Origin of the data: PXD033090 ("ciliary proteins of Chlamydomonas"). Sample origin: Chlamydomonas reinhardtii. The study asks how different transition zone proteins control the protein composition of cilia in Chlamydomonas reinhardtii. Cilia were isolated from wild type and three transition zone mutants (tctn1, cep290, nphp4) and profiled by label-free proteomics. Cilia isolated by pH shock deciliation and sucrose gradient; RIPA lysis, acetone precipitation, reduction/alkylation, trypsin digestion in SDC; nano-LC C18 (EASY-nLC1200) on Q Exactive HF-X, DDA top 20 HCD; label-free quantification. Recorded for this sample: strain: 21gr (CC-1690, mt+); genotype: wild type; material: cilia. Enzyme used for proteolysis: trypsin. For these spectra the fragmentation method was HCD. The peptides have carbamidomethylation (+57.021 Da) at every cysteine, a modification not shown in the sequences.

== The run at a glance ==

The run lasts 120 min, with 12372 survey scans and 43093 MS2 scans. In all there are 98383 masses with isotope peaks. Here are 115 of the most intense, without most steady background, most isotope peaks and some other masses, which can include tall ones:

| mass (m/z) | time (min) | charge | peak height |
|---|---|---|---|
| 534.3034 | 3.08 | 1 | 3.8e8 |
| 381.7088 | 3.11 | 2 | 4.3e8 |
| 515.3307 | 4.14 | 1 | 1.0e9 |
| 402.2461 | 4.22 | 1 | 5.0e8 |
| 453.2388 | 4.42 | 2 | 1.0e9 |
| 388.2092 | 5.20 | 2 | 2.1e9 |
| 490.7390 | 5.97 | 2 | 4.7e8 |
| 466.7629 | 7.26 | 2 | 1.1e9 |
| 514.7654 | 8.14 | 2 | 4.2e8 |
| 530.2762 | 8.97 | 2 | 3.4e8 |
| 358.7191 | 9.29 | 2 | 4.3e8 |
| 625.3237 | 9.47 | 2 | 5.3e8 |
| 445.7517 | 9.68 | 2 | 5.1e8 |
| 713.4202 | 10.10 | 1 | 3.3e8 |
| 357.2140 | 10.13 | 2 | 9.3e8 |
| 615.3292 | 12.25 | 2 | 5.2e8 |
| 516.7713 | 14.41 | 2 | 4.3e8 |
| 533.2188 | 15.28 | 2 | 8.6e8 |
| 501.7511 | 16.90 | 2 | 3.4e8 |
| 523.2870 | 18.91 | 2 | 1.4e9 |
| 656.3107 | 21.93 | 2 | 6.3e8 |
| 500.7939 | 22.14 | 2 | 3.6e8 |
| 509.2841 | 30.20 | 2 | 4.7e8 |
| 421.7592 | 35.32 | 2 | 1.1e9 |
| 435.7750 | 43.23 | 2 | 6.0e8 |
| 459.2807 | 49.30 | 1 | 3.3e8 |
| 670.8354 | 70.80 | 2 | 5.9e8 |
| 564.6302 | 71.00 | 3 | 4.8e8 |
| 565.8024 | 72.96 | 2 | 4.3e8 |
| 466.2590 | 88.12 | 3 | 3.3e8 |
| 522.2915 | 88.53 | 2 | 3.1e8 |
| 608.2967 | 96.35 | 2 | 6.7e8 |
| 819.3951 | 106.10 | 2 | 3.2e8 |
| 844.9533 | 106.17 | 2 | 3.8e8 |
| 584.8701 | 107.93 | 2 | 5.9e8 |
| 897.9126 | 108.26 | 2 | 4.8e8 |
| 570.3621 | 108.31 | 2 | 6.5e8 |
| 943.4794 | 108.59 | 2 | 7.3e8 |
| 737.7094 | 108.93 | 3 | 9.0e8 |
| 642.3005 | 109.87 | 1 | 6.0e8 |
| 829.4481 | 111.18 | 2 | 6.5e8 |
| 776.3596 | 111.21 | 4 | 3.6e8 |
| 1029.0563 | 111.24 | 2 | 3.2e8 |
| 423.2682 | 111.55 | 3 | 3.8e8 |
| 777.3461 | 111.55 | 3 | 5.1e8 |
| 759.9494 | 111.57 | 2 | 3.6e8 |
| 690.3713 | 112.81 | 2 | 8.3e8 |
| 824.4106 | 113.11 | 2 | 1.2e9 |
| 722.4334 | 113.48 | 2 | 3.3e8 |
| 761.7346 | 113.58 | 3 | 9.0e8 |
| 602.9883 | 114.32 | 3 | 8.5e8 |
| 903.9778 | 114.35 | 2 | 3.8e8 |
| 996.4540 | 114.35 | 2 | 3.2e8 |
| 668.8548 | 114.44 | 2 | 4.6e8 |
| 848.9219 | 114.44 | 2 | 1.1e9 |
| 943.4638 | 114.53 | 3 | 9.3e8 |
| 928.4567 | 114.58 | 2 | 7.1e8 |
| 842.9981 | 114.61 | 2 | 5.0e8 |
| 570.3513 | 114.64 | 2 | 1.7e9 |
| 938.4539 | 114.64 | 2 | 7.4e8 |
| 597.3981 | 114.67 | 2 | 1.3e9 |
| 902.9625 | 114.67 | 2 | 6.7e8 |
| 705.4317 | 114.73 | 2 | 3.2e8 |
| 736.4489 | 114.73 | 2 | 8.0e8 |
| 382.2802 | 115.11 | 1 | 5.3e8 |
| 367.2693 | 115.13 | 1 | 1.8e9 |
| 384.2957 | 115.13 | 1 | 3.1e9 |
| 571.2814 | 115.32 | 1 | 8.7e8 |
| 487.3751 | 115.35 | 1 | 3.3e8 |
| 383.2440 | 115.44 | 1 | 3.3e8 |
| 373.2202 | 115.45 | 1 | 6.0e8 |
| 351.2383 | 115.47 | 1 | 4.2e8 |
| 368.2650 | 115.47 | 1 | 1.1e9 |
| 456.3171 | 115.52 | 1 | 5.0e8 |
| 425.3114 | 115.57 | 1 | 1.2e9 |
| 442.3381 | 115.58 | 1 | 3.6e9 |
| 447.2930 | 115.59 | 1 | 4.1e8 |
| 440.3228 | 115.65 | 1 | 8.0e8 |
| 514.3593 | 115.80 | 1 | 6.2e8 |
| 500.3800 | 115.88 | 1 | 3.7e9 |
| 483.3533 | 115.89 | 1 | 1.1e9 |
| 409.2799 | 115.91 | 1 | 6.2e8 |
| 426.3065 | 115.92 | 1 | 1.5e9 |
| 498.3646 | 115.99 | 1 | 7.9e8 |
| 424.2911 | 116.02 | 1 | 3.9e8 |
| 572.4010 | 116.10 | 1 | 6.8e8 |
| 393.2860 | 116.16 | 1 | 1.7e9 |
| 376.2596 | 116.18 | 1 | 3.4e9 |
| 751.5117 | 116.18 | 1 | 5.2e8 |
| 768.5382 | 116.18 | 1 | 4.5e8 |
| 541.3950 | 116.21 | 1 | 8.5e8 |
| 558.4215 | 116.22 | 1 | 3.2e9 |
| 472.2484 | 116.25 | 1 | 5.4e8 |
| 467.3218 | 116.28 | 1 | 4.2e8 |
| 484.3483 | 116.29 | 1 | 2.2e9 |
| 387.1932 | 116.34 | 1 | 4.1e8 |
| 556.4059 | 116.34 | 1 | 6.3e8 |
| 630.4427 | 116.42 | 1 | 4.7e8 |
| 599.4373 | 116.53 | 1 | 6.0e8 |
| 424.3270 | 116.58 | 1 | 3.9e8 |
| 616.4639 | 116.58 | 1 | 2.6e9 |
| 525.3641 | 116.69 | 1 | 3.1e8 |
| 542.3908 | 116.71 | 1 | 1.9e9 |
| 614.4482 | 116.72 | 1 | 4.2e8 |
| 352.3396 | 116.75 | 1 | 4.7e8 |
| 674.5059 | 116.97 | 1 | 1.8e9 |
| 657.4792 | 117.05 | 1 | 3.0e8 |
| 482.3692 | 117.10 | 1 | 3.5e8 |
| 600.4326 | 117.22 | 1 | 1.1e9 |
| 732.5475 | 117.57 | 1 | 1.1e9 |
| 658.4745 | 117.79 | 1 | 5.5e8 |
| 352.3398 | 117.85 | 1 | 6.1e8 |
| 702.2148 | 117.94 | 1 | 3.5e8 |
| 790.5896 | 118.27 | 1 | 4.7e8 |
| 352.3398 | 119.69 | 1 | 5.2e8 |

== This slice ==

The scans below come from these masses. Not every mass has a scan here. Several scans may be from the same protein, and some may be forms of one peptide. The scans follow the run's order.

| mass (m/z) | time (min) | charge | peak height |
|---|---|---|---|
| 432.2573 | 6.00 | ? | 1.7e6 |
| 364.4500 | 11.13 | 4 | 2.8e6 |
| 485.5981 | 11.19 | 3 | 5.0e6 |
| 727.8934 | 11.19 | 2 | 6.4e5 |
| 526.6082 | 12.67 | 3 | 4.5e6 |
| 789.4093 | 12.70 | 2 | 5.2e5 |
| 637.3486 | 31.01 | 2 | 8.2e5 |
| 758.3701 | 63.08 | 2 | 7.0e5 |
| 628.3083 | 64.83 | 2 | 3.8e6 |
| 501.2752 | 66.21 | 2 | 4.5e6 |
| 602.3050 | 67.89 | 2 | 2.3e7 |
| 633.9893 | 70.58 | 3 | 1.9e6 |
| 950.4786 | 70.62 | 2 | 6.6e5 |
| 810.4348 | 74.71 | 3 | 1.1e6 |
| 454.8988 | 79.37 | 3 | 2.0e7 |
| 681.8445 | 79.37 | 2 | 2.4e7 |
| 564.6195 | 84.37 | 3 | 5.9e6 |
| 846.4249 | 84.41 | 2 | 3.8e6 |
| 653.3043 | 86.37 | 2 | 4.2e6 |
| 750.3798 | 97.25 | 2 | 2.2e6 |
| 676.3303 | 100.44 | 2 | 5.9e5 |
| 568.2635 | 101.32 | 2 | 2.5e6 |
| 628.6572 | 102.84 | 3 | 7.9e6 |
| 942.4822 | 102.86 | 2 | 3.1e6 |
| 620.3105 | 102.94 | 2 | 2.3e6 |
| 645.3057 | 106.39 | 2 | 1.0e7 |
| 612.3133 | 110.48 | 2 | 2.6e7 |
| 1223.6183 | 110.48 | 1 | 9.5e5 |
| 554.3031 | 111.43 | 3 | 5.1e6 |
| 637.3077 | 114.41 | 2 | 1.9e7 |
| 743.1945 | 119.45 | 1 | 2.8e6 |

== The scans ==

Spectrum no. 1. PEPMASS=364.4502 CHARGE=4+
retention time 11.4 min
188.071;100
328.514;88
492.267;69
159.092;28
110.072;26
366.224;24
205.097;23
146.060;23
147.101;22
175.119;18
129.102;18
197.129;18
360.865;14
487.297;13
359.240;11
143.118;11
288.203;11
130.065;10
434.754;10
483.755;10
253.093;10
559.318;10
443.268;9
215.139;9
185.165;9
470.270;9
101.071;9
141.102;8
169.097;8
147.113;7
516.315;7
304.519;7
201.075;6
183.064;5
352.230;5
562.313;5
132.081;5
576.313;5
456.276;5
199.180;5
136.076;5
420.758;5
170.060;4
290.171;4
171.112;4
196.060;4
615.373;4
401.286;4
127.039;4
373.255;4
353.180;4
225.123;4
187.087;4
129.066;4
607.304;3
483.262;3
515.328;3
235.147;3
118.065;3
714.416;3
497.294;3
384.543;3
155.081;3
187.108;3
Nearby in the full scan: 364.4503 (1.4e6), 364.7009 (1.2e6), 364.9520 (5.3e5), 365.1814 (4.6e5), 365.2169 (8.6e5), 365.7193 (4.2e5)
Annotation: y1 205.097, b4+++ 175.119, b6++ 366.224, b7++ 434.754, b7+++ 290.171, b8++ 492.267, b8+++ 328.514, b9+++ 360.865, b10++ 576.313, b10+++ 384.543, y1-H2O 187.087, b6-NH3 714.416, b8-H2O++ 483.262, b8-NH3++ 483.755, internal PA-CO 141.102, internal AV-CO 143.118, internal PA 169.097, internal AV 171.112, internal HD 253.093, immonium H 110.072, immonium W 159.092
Candidate: RRPIAHHDPAVW 99%
Source protein: Flagellar associated protein (CHLRE_14g614850v5, A0A2K3CXH6)

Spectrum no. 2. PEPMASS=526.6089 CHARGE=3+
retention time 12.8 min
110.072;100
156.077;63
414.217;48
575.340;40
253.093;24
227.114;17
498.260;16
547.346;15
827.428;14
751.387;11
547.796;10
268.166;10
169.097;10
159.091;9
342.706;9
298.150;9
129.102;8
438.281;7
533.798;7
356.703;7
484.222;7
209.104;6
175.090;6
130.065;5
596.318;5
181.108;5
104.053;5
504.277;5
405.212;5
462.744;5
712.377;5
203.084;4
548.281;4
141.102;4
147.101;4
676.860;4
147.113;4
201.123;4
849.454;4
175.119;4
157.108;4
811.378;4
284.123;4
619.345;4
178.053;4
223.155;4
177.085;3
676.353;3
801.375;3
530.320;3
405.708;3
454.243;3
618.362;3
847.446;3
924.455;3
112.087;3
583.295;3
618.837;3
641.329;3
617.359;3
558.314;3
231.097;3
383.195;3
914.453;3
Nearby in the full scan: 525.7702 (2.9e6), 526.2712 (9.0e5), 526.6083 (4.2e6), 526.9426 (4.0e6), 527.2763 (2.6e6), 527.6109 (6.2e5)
Annotation: y1 156.077, y2 227.114, y3 298.150, y5 583.295, y7 751.387, b4 438.281, b5 575.340, b6++ 356.703, b7 827.428, b7++ 414.217, b8++ 462.744, b9++ 498.260, b10++ 547.796, b12++ 676.353, y2-H2O 209.104, b3-H2O++ 175.119, b5-NH3 558.314, b7-H2O++ 405.212, a5 547.346, internal PA-CO 141.102, internal PA 169.097, internal HD 253.093, internal PAV 268.166, internal DPA 284.123, internal DPAV 383.195, internal PAVW 454.243, internal PAVWAA 596.318, immonium H 110.072, immonium R-NH3 112.087, immonium W 159.091, b12++ 13C 676.860
Candidate: RPIAHHDPAVWAAH 99%
Source protein: Flagellar associated protein (CHLRE_14g614850v5, A0A2K3CXH6)

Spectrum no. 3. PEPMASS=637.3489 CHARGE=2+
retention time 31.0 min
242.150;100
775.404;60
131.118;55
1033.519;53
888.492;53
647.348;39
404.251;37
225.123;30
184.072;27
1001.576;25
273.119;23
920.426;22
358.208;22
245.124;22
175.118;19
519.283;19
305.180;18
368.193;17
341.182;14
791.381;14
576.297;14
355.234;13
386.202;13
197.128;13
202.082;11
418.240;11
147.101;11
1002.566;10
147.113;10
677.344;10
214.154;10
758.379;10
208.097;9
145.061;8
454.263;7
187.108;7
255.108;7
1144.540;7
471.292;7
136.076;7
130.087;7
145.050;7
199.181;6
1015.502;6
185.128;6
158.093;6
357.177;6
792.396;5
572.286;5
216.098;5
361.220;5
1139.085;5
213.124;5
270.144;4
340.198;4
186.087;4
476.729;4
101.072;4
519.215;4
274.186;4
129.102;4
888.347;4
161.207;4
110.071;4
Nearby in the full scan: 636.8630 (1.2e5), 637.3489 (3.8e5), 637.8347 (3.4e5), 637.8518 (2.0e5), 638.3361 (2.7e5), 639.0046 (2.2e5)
Annotation: y1 175.118, y2 274.186, y3 361.220, y4 418.240, y5 519.283, y6 647.348, y7 775.404, y8 888.492, y9 1001.576, b2 145.061, b3 202.082, b4 273.119, b5 386.202, y1-NH3 158.093, y7-NH3 758.379, b3-H2O 184.072, b4-H2O 255.108, b5-H2O 368.193, a4 245.124, a5 358.208, internal SGA 216.098, internal GAL 242.150, internal LLQ 355.234, immonium Q 101.072
Candidate: GSGALLQQTGSVR 99%
Source protein: Flagellar associated protein (CHLRE_14g614850v5, A0A2K3CXH6)

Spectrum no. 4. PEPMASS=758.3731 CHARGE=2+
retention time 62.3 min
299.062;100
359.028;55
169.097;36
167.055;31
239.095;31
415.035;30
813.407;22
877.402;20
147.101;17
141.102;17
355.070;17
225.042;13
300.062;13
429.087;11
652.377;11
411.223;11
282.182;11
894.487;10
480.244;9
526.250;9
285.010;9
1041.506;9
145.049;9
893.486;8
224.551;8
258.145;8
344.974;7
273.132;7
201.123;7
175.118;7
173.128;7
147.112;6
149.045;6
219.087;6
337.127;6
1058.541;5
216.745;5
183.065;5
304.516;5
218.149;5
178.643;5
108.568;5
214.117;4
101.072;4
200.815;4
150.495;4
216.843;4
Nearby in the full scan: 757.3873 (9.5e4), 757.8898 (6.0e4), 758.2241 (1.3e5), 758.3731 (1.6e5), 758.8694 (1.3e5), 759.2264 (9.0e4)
Annotation: y1 147.112, y2 218.149, y9 877.402, b2 169.097, b3 282.182, b4 411.223, b5 526.250, y2-NH3 201.123, y9-CH4SO 813.407, a2 141.102
Candidate: PALEDLPGM(ox)SAEAAK 85%; PALEDLP(ox)GMSAEAAK 10%
The doubt is over which residue is modified.
Source protein: Flagellar associated protein (CHLRE_14g614850v5, A0A2K3CXH6)

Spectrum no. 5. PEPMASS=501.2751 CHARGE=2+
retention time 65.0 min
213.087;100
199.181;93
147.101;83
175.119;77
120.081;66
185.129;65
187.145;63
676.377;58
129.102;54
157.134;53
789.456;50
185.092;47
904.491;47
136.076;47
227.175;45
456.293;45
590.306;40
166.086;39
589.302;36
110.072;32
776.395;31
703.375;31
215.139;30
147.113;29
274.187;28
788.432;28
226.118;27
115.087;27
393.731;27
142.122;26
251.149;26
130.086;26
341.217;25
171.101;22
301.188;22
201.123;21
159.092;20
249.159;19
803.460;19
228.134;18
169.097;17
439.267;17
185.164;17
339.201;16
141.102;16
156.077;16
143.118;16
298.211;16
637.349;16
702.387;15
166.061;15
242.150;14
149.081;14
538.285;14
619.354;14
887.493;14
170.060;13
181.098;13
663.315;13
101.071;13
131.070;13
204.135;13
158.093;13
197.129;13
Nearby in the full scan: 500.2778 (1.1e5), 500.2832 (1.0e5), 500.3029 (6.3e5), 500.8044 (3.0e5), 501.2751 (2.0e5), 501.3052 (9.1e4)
Annotation: y1 175.119, y4 456.293, y5 619.354, y6 676.377, y7 789.456, y8 904.491, b2 213.087, y1-NH3 158.093, y4-NH3 439.267, a2 185.092, immonium Y 136.076
Candidate: PDIGYPAIR 99%
Source protein: Flagellar associated protein (CHLRE_14g614850v5, A0A2K3CXH6)

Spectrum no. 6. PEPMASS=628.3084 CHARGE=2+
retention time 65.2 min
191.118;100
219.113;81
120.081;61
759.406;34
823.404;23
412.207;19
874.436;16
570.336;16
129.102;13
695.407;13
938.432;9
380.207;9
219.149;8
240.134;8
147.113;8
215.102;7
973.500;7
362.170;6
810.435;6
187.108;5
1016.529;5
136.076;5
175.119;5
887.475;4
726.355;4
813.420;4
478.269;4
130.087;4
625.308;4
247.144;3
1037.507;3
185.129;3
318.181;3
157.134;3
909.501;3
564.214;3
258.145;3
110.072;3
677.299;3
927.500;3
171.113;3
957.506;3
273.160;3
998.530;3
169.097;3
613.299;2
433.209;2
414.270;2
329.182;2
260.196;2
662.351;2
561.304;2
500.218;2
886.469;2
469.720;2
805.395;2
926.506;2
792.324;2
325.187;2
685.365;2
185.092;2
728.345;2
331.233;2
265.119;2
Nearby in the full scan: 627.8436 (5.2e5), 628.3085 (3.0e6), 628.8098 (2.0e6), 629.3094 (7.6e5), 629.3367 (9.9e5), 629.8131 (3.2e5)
Annotation: y1 147.113, y2 260.196, y3 331.233, y4 478.269, y5 625.308, y6 726.355, y7 823.404, y7++ 412.207, y8 938.432, y8++ 469.720, y9 1037.507, b2 219.113, b3 318.181, b4 433.209, y1-H2O 129.102, y1-NH3 130.087, y4-CH4SO 414.270, y5-CH4SO 561.304, y6-CH4SO 662.351, y7-CH4SO 759.406, y7-H2O 805.395, y7-CH4SO++ 380.207, y8-CH4SO 874.436, y9-CH4SO 973.500, b6-H2O 613.299, a2 191.118, internal AL-CO 157.134, internal AL 185.129, internal VD-CO 187.108, internal VD 215.102, internal FV-CO 219.149, internal FV 247.144, internal FVD 362.170, internal PTM(ox)M(ox)A 564.214, internal PTM(ox)M(ox)AL 677.299, immonium F 120.081
Candidate: AFVDPTM(ox)M(ox)ALK 99%
Source protein: Flagellar associated protein (CHLRE_14g614850v5, A0A2K3CXH6)

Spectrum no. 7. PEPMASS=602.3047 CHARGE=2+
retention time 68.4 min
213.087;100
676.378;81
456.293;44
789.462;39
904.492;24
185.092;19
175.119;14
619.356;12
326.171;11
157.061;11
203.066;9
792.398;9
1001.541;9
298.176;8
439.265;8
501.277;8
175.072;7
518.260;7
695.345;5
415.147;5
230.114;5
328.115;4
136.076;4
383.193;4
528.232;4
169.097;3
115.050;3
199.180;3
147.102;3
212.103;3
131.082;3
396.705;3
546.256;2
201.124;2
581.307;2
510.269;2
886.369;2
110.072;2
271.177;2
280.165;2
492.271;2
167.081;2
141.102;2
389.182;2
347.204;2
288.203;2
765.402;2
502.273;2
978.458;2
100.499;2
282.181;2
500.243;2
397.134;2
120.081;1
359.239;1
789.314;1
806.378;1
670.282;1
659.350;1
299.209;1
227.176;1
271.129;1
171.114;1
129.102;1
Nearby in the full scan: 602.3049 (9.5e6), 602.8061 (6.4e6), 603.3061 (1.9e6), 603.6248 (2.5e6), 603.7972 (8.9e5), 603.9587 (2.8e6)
Relative to scan 5, this peptide measures about 202.06 Da heavier. Shared peaks include scan 5's y1, y4, y5, y6, y7 and y8. Moved by the same mass: scan 5's b2 to 415.147 (b4 here).
Annotation: y1 175.119, y2 288.203, y3 359.239, y4 456.293, y5 619.356, y6 676.378, y7 789.462, y8 904.492, y9 1001.541, y9++ 501.277, b2 203.066, b4 415.147, b5 528.232, y2-NH3 271.177, y4-NH3 439.265, y6-NH3 659.350, y9-H2O++ 492.271, b4-H2O 397.134, a2 175.072, internal PA-CO 141.102, internal PA 169.097, internal IG 171.114, internal DP-CO 185.092, internal DP 213.087, internal PAI 282.181, internal PDI 326.171, internal DPD 328.115, internal PDIG 383.193, internal GYPA 389.182, internal PDIGY 546.256, immonium Y 136.076
Candidate: SDPDIGYPAIR 99%
Source protein: Flagellar associated protein (CHLRE_14g614850v5, A0A2K3CXH6)

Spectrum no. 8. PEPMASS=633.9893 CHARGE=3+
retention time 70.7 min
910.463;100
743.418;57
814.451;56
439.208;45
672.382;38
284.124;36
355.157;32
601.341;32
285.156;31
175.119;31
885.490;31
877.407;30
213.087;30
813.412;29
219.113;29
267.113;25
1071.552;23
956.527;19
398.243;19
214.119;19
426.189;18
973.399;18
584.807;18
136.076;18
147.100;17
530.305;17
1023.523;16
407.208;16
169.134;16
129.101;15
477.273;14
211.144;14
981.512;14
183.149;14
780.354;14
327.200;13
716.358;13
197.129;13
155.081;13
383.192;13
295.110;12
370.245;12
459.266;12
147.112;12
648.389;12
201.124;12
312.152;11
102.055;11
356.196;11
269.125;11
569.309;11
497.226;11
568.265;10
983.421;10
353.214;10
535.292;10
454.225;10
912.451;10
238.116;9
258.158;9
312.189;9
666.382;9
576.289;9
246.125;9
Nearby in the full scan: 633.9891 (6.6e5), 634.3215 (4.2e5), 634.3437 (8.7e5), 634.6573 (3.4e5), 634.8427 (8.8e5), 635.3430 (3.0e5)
Against scan 4, the neutral mass is about 384.21 Da heavier. The peaks in common include scan 4's y1 and y9. Moved by the same mass: scan 4's b5 to 910.463 (b8 here).
Annotation: y1 147.112, y6 576.289, y8 780.354, y9 877.407, y9++ 439.208, b8 910.463, y1-H2O 129.101, y8-CH4SO 716.358, y9-CH4SO 813.412, y9-CH4SO++ 407.208, b5-H2O 535.292, b6-H2O 648.389, a1 102.055, a2 201.124, internal DLPG 383.192
Candidate: EVRPALEDLPGM(ox)SAEAAK 90%
Source protein: Flagellar associated protein (CHLRE_14g614850v5, A0A2K3CXH6)

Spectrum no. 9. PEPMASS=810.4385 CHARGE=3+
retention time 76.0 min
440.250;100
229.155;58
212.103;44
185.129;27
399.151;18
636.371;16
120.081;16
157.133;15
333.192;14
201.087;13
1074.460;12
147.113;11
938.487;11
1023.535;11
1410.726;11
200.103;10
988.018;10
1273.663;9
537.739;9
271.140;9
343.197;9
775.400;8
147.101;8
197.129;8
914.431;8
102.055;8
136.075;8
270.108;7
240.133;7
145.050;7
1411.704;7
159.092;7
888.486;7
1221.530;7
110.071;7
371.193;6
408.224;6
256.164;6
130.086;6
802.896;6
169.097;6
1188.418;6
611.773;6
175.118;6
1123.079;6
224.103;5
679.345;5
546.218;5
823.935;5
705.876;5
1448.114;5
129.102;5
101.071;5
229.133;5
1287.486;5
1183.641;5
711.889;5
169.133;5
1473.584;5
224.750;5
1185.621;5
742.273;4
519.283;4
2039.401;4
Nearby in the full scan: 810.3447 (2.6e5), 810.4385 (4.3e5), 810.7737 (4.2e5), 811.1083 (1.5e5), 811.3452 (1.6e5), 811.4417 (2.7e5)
Compared with scan 3, the neutral mass is about 1155.61 Da heavier. Shared peaks include scan 3's y1, y5, y7 and y8.
Annotation: y1 175.118, y5 519.283, y7 775.400, y8 888.486, y13 1273.663, y14 1410.726, y14++ 705.876, y16++ 823.935, y18++ 938.487, y19++ 988.018, y20++ 1023.535, y22++ 1123.079, b2 185.129, b3 256.164, b14++ 679.345, b15-NH3 1411.704, a2 157.133, internal AAQ 271.140, immonium Q 101.071, immonium H 110.071
Candidate: LAAQAVTQHVHGSGALLQQTGSVR 99%
Source protein: Flagellar associated protein (CHLRE_14g614850v5, A0A2K3CXH6)

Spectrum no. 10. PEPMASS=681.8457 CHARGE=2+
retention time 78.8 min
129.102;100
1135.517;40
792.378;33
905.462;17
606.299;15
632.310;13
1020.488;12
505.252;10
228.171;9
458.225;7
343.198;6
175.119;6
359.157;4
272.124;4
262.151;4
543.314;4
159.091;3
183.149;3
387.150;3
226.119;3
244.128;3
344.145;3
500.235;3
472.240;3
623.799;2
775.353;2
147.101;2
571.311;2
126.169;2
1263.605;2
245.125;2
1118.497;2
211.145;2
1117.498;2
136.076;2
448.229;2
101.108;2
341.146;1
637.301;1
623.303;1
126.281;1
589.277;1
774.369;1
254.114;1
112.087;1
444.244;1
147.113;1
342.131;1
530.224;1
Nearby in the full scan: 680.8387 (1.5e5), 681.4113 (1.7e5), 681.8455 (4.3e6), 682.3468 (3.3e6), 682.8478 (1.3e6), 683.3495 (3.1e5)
Annotation: y1 175.119, y2 262.151, y3 448.229, y4 505.252, y5 606.299, y6 792.378, y7 905.462, y8 1020.488, y9 1135.517, y10 1263.605, y10++ 632.310, b2 228.171, b3 343.198, b4 458.225, b5 571.311, y2-NH3 245.125, y5-NH3 589.277, y6-H2O 774.369, y6-NH3 775.353, y9-H2O 1117.498, y9-NH3 1118.497, y10-H2O++ 623.303, y10-NH3++ 623.799, b2-NH3 211.145, a5 543.314, internal KD 244.128, internal DDI 344.145, internal KDD 359.157, internal KDDI 472.240, internal DDIW 530.224, immonium K 101.108, immonium R-NH3 112.087, immonium W 159.091
Candidate: VKDDIWTGWSR 99%
Source protein: Flagellar associated protein (CHLRE_14g614850v5, A0A2K3CXH6)

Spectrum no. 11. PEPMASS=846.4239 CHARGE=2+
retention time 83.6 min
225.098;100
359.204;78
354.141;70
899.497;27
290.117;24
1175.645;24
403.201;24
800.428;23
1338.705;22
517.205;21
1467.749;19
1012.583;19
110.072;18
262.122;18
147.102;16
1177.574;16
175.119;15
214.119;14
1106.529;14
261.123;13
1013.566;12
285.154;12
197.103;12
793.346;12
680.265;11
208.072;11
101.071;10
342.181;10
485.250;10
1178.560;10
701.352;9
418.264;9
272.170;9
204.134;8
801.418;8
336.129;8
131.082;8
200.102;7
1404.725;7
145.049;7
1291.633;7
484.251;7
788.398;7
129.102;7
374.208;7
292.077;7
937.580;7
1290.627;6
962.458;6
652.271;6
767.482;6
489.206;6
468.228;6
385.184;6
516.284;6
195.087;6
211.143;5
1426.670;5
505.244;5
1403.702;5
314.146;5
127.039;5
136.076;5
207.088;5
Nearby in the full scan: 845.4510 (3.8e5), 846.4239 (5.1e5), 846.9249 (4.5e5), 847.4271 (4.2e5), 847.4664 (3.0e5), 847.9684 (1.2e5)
Annotation: y1 175.119, y3 359.204, y6 701.352, y7 800.428, y8 899.497, y9 1012.583, y10 1175.645, y11 1338.705, y12 1467.749, b2 225.098, b3 354.141, b4 517.205, b5 680.265, b6 793.346, y3-NH3 342.181, b2-H2O 207.088, b3-H2O 336.129, a2 197.103, a4 489.206, a5 652.271, immonium Q 101.071, immonium H 110.072, immonium Y 136.076
Candidate: SHEYYLVVVQDPSR 99%
Source protein: Dynein light chain roadblock (LC7, Q9SWQ6)

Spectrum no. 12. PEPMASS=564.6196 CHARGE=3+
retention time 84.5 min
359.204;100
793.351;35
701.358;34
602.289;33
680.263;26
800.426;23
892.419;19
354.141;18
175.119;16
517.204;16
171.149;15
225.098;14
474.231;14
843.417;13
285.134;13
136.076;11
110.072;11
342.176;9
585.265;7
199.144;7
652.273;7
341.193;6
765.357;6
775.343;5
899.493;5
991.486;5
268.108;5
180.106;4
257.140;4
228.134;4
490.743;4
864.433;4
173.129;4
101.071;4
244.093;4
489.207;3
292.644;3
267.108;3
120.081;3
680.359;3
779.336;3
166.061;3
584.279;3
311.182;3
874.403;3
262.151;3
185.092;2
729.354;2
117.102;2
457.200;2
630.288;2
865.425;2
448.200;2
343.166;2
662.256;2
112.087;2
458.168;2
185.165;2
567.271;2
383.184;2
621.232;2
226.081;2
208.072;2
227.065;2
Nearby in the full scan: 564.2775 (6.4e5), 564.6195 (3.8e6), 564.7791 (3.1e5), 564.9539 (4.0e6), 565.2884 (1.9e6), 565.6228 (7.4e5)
The same neutral mass as scan 11, in a different charge state. Shared peaks include scan 11's b4, b5, b6, y1, y3, y6, y7 and y8.
Annotation: y1 175.119, y2 262.151, y3 359.204, y3++ 180.106, y4 474.231, y5 602.289, y6 701.358, y7 800.426, y8 899.493, b2 225.098, b3 354.141, b4 517.204, b5 680.263, b6 793.351, b7 892.419, b8 991.486, y3-H2O 341.193, y3-NH3 342.176, y4-NH3 457.200, y5-H2O 584.279, y5-NH3 585.265, y5-H2O++ 292.644, b5-H2O 662.256, b6-H2O 775.343, b7-H2O 874.403, a4 489.207, a5 652.273, a6 765.357, internal VV-CO 171.149, internal PS 185.092, internal VV 199.144, internal VQ 228.134, internal QD 244.093, internal HE 267.108, immonium Q 101.071, immonium H 110.072, immonium R-NH3 112.087, immonium Y 136.076
Candidate: SHEYYLVVVQDPSR 99%
Source protein: Dynein light chain roadblock (LC7, Q9SWQ6)

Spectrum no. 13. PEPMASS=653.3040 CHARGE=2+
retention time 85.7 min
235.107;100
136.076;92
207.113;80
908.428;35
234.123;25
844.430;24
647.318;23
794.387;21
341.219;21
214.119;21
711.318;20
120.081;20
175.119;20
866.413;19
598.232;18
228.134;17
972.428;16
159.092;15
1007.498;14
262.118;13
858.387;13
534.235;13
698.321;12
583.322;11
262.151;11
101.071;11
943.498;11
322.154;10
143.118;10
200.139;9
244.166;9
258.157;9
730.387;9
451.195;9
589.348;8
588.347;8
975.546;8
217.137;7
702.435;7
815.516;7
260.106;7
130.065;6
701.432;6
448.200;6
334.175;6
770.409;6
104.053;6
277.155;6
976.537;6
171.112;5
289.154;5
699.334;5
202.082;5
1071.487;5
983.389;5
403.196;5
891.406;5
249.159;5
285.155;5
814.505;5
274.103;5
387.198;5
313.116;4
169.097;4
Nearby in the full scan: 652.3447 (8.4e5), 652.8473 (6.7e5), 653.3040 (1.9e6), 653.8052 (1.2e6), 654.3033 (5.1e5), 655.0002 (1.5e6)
Annotation: y1 175.119, y2 322.154, y3 451.195, y4 598.232, y5 711.318, y6 858.387, y7 972.428, y8 1071.487, b2 235.107, b3 334.175, y2-CH4SO 258.157, y3-CH4SO 387.198, y4-CH4SO 534.235, y5-CH4SO 647.318, y6-CH4SO 794.387, y7-CH4SO 908.428, y8-CH4SO 1007.498, a2 207.113, internal AV-CO 143.118, internal AV 171.112, internal VN 214.119, internal NF-CO 234.123, internal NF 262.118, internal AVN 285.155, immonium M 104.053, immonium F 120.081, immonium Y 136.076
Candidate: YAVNFLM(ox)EM(ox)R 99%
Source protein: Flagellar associated protein (CHLRE_14g614850v5, A0A2K3CXH6)

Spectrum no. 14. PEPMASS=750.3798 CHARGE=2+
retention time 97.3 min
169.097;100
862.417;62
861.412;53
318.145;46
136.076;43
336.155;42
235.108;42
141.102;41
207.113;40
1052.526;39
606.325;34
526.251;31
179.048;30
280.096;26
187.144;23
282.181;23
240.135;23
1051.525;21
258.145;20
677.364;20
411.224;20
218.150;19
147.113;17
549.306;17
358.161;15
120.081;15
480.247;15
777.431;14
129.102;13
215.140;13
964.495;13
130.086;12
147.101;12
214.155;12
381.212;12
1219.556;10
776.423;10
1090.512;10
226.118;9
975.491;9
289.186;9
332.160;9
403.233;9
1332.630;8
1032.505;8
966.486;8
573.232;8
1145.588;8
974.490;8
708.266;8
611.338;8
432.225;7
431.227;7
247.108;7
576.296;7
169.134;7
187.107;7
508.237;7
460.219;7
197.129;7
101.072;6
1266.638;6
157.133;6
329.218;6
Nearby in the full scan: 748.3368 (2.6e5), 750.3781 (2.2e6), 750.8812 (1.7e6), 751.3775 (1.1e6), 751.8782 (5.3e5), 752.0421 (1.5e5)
Compared with scan 4, the neutral mass is about 15.99 Da lighter. The peaks in common include that scan's b2, b3, b4, b5, y1 and y2. Moved by the same mass: that scan's y9 to 861.412.
Annotation: y1 147.113, y2 218.150, y3 289.186, y6 576.296, y9 861.412, y10 974.490, b2 169.097, b3 282.181, b4 411.224, b5 526.251, y1-H2O 129.102, y1-NH3 130.086, b5-H2O 508.237, a2 141.102, internal LED 358.161, internal PGMSAE 573.232, y10 13C 975.491
Candidate: PALEDLPGMSAEAAK 90%
Source protein: Flagellar associated protein (CHLRE_14g614850v5, A0A2K3CXH6)
Probably co-isolated: AYTISGMVAGPAYAK/2 at m/z 750.38, with b2 235.108, b3 336.155, y3 381.212, y5 549.306, y6 606.325, y7 677.364, y10 964.495, y11 1051.525

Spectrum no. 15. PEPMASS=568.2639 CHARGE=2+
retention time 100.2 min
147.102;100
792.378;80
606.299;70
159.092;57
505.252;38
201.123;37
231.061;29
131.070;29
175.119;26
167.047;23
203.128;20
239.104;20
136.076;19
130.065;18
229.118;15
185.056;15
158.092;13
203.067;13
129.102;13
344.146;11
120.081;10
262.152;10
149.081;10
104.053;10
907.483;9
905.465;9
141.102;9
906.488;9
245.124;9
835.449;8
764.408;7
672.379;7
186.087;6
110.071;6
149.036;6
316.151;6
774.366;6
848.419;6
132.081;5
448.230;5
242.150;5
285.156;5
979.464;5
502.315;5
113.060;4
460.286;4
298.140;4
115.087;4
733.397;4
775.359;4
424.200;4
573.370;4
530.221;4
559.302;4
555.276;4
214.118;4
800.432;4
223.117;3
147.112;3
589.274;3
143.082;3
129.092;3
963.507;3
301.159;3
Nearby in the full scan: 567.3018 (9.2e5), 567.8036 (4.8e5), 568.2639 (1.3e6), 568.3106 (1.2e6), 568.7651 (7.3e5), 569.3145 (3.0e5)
Relative to scan 10, the neutral mass is about 227.16 Da lighter. The peaks in common include that scan's y1, y2, y3, y4, y5, y6 and y7. Shifted by that mass: that scan's b4 to 231.061 (b2 here), b5 to 344.146 (b3 here).
Annotation: y1 175.119, y2 262.152, y3 448.230, y4 505.252, y5 606.299, y6 792.378, y7 905.465, b2 231.061, b3 344.146, b4 530.221, y1-NH3 158.092, y2-NH3 245.124, y5-NH3 589.274, y6-H2O 774.366, y6-NH3 775.359, a2 203.067, a3 316.151, internal DI-CO 201.123, internal DI 229.118, immonium W 159.092
Candidate: DDIWTGWSR 99%
Source protein: Flagellar associated protein (CHLRE_14g614850v5, A0A2K3CXH6)

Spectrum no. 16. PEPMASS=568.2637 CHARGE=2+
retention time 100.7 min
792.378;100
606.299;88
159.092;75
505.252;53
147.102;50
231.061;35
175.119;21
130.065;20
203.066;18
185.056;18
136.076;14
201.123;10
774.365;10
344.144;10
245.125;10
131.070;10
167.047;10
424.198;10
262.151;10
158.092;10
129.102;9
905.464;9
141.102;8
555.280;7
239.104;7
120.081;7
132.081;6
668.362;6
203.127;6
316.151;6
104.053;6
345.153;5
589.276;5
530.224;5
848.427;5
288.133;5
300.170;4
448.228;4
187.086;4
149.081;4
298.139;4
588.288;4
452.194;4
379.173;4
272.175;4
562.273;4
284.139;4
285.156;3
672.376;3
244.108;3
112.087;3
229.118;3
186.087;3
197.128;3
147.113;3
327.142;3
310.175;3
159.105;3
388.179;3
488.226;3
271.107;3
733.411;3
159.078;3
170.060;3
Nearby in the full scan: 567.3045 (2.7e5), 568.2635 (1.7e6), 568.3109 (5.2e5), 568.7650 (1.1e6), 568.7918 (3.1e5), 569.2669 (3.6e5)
Same precursor as scan 15. The peaks in common include scan 15's b4, y1, y2, y3, y4, y5, y6 and y7.
Annotation: y1 175.119, y2 262.151, y3 448.228, y4 505.252, y5 606.299, y6 792.378, y7 905.464, b2 231.061, b3 344.144, b4 530.224, y1-NH3 158.092, y2-NH3 245.125, y4-NH3 488.226, y5-H2O 588.288, y5-NH3 589.276, y6-H2O 774.365, y6-NH3++ 388.179, a2 203.066, a3 316.151, internal TG 159.078, internal DI-CO 201.123, internal DI 229.118, internal GW 244.108, internal IW-CO 272.175, internal WT 288.133, internal IW 300.170, internal WTG-H2O 327.142, internal WTG 345.153, immonium R-NH3 112.087, immonium W 159.092
Candidate: DDIWTGWSR 99%
Source protein: Flagellar associated protein (CHLRE_14g614850v5, A0A2K3CXH6)

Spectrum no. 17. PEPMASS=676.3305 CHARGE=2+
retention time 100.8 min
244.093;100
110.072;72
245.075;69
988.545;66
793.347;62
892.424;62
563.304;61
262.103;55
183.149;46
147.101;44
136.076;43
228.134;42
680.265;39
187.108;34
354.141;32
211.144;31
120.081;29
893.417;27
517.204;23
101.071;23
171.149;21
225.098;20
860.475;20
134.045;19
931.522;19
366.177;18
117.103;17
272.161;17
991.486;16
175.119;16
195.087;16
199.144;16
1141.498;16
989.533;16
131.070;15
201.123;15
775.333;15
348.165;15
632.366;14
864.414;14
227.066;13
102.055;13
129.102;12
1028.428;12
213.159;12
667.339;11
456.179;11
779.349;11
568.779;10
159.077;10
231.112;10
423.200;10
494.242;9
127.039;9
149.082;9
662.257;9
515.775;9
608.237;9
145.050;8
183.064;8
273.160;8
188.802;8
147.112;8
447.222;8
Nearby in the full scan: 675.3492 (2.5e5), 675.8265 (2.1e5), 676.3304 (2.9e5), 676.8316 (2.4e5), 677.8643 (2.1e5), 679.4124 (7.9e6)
Compared with scan 11, the neutral mass is about 340.19 Da lighter. The peaks in common include scan 11's b2, b3, b4, b5 and b6.
Annotation: y1 134.045, y2 262.103, b2 225.098, b3 354.141, b4 517.204, b5 680.265, b6 793.347, b7 892.424, b8 991.486, y2-H2O 244.093, y2-NH3 245.075, b5-H2O 662.257, b6-H2O 775.333, internal VV-CO 171.149, internal VV 199.144, internal LV 213.159, internal VQ 228.134, internal EYY 456.179, immonium Q 101.071, immonium E 102.055, immonium H 110.072, immonium Y 136.076
Candidate: SHEYYLVVVQD 99%
Source protein: Dynein light chain roadblock (LC7, Q9SWQ6)

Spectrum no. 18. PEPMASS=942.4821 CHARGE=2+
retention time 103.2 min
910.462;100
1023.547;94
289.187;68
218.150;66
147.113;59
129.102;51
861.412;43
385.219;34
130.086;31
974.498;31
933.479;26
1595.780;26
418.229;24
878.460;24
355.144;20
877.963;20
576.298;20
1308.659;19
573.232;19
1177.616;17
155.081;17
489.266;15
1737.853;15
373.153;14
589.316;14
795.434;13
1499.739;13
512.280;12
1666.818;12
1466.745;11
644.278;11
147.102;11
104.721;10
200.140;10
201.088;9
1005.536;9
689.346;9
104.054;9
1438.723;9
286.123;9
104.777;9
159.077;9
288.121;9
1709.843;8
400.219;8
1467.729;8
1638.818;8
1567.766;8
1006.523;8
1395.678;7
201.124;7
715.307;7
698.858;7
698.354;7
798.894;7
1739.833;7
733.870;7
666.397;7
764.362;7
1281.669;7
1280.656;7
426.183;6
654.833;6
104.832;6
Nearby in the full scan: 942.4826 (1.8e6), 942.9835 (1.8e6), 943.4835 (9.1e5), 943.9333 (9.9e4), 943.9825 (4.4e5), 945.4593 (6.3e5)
Compared with scan 8, the neutral mass is about 16.00 Da lighter. Recurring here: that scan's b8, y1 and y6. Moved by the same mass: that scan's y8 to 764.362, y9 to 861.412.
Annotation: y1 147.113, y2 218.150, y3 289.187, y4 418.229, y5 489.266, y6 576.298, y8 764.362, y9 861.412, y10 974.498, y15 1499.739, y17++ 877.963, b3 385.219, b6 666.397, b7 795.434, b8 910.462, b9 1023.547, b9++ 512.280, b11 1177.616, b11++ 589.316, b12 1308.659, b12++ 654.833, b13 1395.678, b13++ 698.354, b14 1466.745, b14++ 733.870, b15 1595.780, b16 1666.818, b17 1737.853, y1-H2O 129.102, y1-NH3 130.086, y2-H2O 200.140, y4-H2O 400.219, y16-NH3 1638.818, b9-H2O 1005.536, b9-NH3 1006.523, b13-H2O++ 689.346, a2 201.124, a17 1709.843, precursor-H2O++ 933.479, internal PG 155.081, internal SA 159.077, internal AE 201.088, internal PGM 286.123, internal SAE 288.121, internal PGMS 373.153, internal PGMSAE 573.232, immonium M 104.054, b13++ 13C 698.858, y17++ 13C 878.460
Candidate: EVRPALEDLPGMSAEAAK 99%
Source protein: Flagellar associated protein (CHLRE_14g614850v5, A0A2K3CXH6)

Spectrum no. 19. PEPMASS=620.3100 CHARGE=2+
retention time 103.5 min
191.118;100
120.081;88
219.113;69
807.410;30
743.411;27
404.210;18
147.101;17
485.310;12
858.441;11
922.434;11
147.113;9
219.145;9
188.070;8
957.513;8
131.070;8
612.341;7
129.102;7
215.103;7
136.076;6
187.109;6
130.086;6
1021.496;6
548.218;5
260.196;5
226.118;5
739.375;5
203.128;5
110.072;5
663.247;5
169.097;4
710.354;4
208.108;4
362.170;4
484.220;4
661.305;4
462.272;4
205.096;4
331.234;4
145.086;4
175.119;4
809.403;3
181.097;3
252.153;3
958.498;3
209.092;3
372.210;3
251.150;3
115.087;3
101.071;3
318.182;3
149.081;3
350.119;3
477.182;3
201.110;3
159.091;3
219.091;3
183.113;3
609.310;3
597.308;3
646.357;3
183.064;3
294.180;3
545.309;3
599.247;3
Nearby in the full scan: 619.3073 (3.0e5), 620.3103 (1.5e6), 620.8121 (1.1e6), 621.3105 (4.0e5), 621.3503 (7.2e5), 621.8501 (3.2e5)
Against scan 6, this peptide measures about 16.00 Da lighter. Recurring here: that scan's b2, b3, y1, y2 and y3. Moved by the same mass, divided by the ion's charge: scan 6's y4 to 462.272, y5 to 609.310, y6 to 710.354, y7 to 807.410, y7++ to 404.210.
Annotation: y1 147.113, y2 260.196, y3 331.234, y4 462.272, y5 609.310, y6 710.354, y7 807.410, y7++ 404.210, y8 922.434, y9 1021.496, b2 219.113, b3 318.182, y1-H2O 129.102, y1-NH3 130.086, y5-CH4SO 545.309, y6-CH4SO 646.357, y7-CH4SO 743.411, y7-CH4SO++ 372.210, y8-CH4SO 858.441, y9-CH4SO 957.513, a2 191.118, internal VD-CO 187.109, internal VD 215.103, internal M(ox)MA 350.119, internal FVD 362.170, internal PTM(ox)M 477.182, internal PTM(ox)MA 548.218, internal PTM(ox)MAL 661.305, immonium F 120.081
Candidate: AFVDPTM(ox)MALK 90%; AFVDPTMM(ox)ALK 10%
The doubt is over which residue is modified.
Source protein: Flagellar associated protein (CHLRE_14g614850v5, A0A2K3CXH6)

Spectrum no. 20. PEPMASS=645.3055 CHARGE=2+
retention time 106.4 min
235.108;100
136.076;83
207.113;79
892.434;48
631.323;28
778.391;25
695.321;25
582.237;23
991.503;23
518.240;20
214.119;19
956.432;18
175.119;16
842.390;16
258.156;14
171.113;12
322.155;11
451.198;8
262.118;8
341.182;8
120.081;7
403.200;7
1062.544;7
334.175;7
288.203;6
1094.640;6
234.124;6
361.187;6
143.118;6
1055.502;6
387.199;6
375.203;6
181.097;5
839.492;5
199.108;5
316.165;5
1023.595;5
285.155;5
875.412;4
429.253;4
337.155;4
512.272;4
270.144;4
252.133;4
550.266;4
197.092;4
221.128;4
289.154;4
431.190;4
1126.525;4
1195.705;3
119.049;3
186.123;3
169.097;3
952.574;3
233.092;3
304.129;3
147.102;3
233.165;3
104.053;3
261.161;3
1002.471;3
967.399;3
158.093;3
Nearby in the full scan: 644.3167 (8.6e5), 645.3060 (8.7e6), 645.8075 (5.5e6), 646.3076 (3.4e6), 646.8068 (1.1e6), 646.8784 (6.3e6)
Compared with scan 13, the neutral mass is about 16.00 Da lighter. Recurring here: scan 13's b2, b3, y1, y2 and y3. Shifted by that mass: scan 13's y4 to 582.237, y5 to 695.321, y6 to 842.390, y7 to 956.432, y8 to 1055.502.
Annotation: y1 175.119, y2 322.155, y3 451.198, y4 582.237, y5 695.321, y6 842.390, y7 956.432, y8 1055.502, b2 235.108, b3 334.175, y1-NH3 158.093, y2-CH4SO 258.156, y3-CH4SO 387.199, y4-CH4SO 518.240, y5-CH4SO 631.323, y6-CH4SO 778.391, y7-CH4SO 892.434, y8-CH4SO 991.503, y9-CH4SO 1062.544, b3-H2O 316.165, b4-NH3 431.190, a2 207.113, internal AV-CO 143.118, internal AV 171.113, internal VN-CO 186.123, internal VN 214.119, internal FL-CO 233.165, internal NF-CO 234.124, internal FL 261.161, internal NF 262.118, internal AVN 285.155, internal VNF 361.187, internal NFL 375.203, immonium M 104.053, immonium F 120.081, immonium Y 136.076
Candidate: YAVNFLMEM(ox)R 99%
Source protein: Flagellar associated protein (CHLRE_14g614850v5, A0A2K3CXH6)

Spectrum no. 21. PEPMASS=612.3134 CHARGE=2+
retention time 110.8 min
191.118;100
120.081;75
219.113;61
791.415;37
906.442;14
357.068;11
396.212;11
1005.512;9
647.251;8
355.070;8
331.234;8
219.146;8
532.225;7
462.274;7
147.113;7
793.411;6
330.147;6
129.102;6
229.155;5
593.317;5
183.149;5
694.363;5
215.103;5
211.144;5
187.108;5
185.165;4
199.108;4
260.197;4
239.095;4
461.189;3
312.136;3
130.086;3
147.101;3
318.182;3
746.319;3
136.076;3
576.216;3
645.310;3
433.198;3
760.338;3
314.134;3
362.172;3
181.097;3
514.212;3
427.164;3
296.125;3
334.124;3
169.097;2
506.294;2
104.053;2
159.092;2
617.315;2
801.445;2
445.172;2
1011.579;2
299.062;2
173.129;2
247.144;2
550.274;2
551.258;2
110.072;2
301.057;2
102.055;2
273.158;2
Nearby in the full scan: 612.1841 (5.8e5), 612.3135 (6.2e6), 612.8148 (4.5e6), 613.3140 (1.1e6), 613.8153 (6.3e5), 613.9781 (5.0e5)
Relative to scan 19, the neutral mass is about 15.99 Da lighter. Recurring here: that scan's b2, b3, y1, y2, y3 and y4. Shifted by that mass, divided by the ion's charge: that scan's y5 to 593.317, y6 to 694.363, y7 to 791.415, y7++ to 396.212, y8 to 906.442.
Annotation: y1 147.113, y2 260.197, y3 331.234, y4 462.274, y5 593.317, y6 694.363, y7 791.415, y7++ 396.212, y8 906.442, y9 1005.512, b2 219.113, b3 318.182, y1-H2O 129.102, y1-NH3 130.086, a2 191.118, internal PT-H2O 181.097, internal VD-CO 187.108, internal PT 199.108, internal VD 215.103, internal FV 247.144, internal DPT-H2O 296.125, internal PTM-H2O 312.136, internal DPT 314.134, internal PTM 330.147, internal MMA 334.124, internal FVD 362.172, internal DPTM 445.172, internal PTMM 461.189, internal PTMMA 532.225, internal PTMMAL 645.310, immonium M 104.053, immonium F 120.081
Candidate: AFVDPTMMALK 99%
Source protein: Flagellar associated protein (CHLRE_14g614850v5, A0A2K3CXH6)

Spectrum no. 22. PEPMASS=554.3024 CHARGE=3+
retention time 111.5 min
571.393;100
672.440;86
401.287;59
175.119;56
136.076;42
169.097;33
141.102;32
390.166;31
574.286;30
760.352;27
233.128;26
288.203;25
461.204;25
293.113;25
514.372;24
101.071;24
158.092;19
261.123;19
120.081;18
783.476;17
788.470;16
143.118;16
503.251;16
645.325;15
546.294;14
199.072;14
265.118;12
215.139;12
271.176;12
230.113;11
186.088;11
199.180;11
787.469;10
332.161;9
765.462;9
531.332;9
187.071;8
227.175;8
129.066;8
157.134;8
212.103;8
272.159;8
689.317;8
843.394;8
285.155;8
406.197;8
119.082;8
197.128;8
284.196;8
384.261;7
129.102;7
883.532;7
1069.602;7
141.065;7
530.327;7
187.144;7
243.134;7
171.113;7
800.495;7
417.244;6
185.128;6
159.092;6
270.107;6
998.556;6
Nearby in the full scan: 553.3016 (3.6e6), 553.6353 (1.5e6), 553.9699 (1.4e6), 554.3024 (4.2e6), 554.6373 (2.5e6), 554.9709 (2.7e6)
Annotation: y1 175.119, y2 288.203, y3 401.287, y4 514.372, y5 571.393, y6 672.440, y7 800.495, b2 169.097, b3 332.161, b4 461.204, b5 574.286, b6 645.325, b7 760.352, y1-NH3 158.092, y2-NH3 271.176, y3-NH3 384.261, y7-NH3 783.476, y8-H2O 883.532, y9-H2O 998.556, y10-H2O 1069.602, b8-H2O 843.394, a2 141.102, a5 546.294, internal GI-CO 143.118, internal LA-CO 157.134, internal GI 171.113, internal LA 185.128, internal AD 187.071, internal IL-CO 199.180, internal TQ-H2O 212.103, internal EL-CO 215.139, internal IL 227.175, internal TQ 230.113, internal PY-CO 233.128, internal EL 243.134, internal PY 261.123, internal YE-CO 265.118, internal TGI 272.159, internal GIL 284.196, internal YE 293.113, internal PYE 390.166, internal YEL 406.197, internal PYEL 503.251, internal PYELAD 689.317, immonium Q 101.071, immonium Y 136.076
Candidate: APYELADTQTGILLR 99%
Source protein: Flagellar associated protein (CHLRE_14g614850v5, A0A2K3CXH6)

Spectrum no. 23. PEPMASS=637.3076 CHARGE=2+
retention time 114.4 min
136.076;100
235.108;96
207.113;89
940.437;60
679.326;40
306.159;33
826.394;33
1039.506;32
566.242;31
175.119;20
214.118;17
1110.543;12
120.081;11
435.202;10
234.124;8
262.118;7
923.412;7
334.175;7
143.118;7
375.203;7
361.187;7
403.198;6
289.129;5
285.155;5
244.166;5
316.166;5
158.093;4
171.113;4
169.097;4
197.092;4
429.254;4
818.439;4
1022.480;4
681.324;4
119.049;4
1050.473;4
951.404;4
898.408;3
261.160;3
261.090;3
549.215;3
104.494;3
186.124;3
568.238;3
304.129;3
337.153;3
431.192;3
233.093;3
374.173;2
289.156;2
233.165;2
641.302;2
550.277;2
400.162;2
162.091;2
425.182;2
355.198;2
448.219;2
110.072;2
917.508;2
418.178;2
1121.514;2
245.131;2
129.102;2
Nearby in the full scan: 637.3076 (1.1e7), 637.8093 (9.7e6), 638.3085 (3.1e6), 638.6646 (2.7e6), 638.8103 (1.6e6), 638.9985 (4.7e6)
Against scan 20, this peptide measures about 16.00 Da lighter. Recurring here: scan 20's b2, b3 and y1. Moved by the same mass: scan 20's y2 to 306.159, y3 to 435.202, y4 to 566.242, y5 to 679.326, y6 to 826.394.
Annotation: y1 175.119, y2 306.159, y3 435.202, y4 566.242, y5 679.326, y6 826.394, y7 940.437, y8 1039.506, y9 1110.543, b2 235.108, b3 334.175, b4 448.219, y1-NH3 158.093, y3-NH3 418.178, y4-NH3 549.215, y7-NH3 923.412, y8-NH3 1022.480, b3-H2O 316.166, b4-NH3 431.192, a2 207.113, internal AV-CO 143.118, internal AV 171.113, internal VN-CO 186.124, internal VN 214.118, internal FL-CO 233.165, internal NF-CO 234.124, internal LM 245.131, internal ME 261.090, internal FL 261.160, internal NF 262.118, internal AVN 285.155, internal VNF 361.187, internal LME 374.173, internal NFL 375.203, immonium F 120.081, immonium Y 136.076
Candidate: YAVNFLMEMR 99%
Source protein: Flagellar associated protein (CHLRE_14g614850v5, A0A2K3CXH6)

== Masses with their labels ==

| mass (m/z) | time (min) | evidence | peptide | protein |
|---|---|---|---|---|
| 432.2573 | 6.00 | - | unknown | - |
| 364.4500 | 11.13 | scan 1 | RRPIAHHDPAVW | Flagellar associated protein (A0A2K3CXH6) |
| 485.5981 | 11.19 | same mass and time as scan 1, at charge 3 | RRPIAHHDPAVW | Flagellar associated protein (A0A2K3CXH6) |
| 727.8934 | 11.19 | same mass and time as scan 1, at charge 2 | RRPIAHHDPAVW | Flagellar associated protein (A0A2K3CXH6) |
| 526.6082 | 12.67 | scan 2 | RPIAHHDPAVWAAH | Flagellar associated protein (A0A2K3CXH6) |
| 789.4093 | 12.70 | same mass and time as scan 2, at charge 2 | RPIAHHDPAVWAAH | Flagellar associated protein (A0A2K3CXH6) |
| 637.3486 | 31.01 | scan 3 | GSGALLQQTGSVR | Flagellar associated protein (A0A2K3CXH6) |
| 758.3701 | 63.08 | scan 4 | PALEDLPGM(ox)SAEAAK (site uncertain) | Flagellar associated protein (A0A2K3CXH6) |
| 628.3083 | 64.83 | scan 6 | AFVDPTM(ox)M(ox)ALK | Flagellar associated protein (A0A2K3CXH6) |
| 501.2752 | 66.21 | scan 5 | PDIGYPAIR | Flagellar associated protein (A0A2K3CXH6) |
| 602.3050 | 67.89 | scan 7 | SDPDIGYPAIR | Flagellar associated protein (A0A2K3CXH6) |
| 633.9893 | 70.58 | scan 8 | EVRPALEDLPGM(ox)SAEAAK | Flagellar associated protein (A0A2K3CXH6) |
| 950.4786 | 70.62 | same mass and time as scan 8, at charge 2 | EVRPALEDLPGM(ox)SAEAAK | Flagellar associated protein (A0A2K3CXH6) |
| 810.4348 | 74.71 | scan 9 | LAAQAVTQHVHGSGALLQQTGSVR | Flagellar associated protein (A0A2K3CXH6) |
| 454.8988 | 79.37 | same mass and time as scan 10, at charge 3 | VKDDIWTGWSR | Flagellar associated protein (A0A2K3CXH6) |
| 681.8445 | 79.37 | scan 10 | VKDDIWTGWSR | Flagellar associated protein (A0A2K3CXH6) |
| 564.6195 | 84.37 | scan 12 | SHEYYLVVVQDPSR | LC7 |
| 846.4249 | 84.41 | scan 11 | SHEYYLVVVQDPSR | LC7 |
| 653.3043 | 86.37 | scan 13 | YAVNFLM(ox)EM(ox)R | Flagellar associated protein (A0A2K3CXH6) |
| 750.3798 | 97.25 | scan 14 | PALEDLPGMSAEAAK | Flagellar associated protein (A0A2K3CXH6) |
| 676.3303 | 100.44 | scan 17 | SHEYYLVVVQD | LC7 |
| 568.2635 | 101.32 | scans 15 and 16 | DDIWTGWSR | Flagellar associated protein (A0A2K3CXH6) |
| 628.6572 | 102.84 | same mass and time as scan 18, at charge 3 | EVRPALEDLPGMSAEAAK | Flagellar associated protein (A0A2K3CXH6) |
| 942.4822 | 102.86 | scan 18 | EVRPALEDLPGMSAEAAK | Flagellar associated protein (A0A2K3CXH6) |
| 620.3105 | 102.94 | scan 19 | AFVDPTM(ox)MALK (site uncertain) | Flagellar associated protein (A0A2K3CXH6) |
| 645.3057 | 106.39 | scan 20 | YAVNFLMEM(ox)R | Flagellar associated protein (A0A2K3CXH6) |
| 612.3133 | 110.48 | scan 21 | AFVDPTMMALK | Flagellar associated protein (A0A2K3CXH6) |
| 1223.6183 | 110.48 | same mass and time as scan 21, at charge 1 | AFVDPTMMALK | Flagellar associated protein (A0A2K3CXH6) |
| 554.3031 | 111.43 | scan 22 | APYELADTQTGILLR | Flagellar associated protein (A0A2K3CXH6) |
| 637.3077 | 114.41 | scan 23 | YAVNFLMEMR | Flagellar associated protein (A0A2K3CXH6) |
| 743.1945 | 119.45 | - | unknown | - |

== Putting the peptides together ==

- Scans 1, 2, 3, 4, 5, 6, 7, 8, 9, 10, 13, 14, 15, 16, 18, 19, 20, 21, 22 and 23: 13 peptides of Flagellar associated protein (CHLRE_14g614850v5, A0A2K3CXH6). These scans cover residues 1668-1685, 1698-1708, 1716-1740, 1747-1761, 1782-1792, 1800-1810 and 1871-1894 of its 2057 residues.
- Scans 11, 12 and 17: 2 peptides of Dynein light chain roadblock (LC7, Q9SWQ6). These scans cover residues 90-103 of its 105 residues.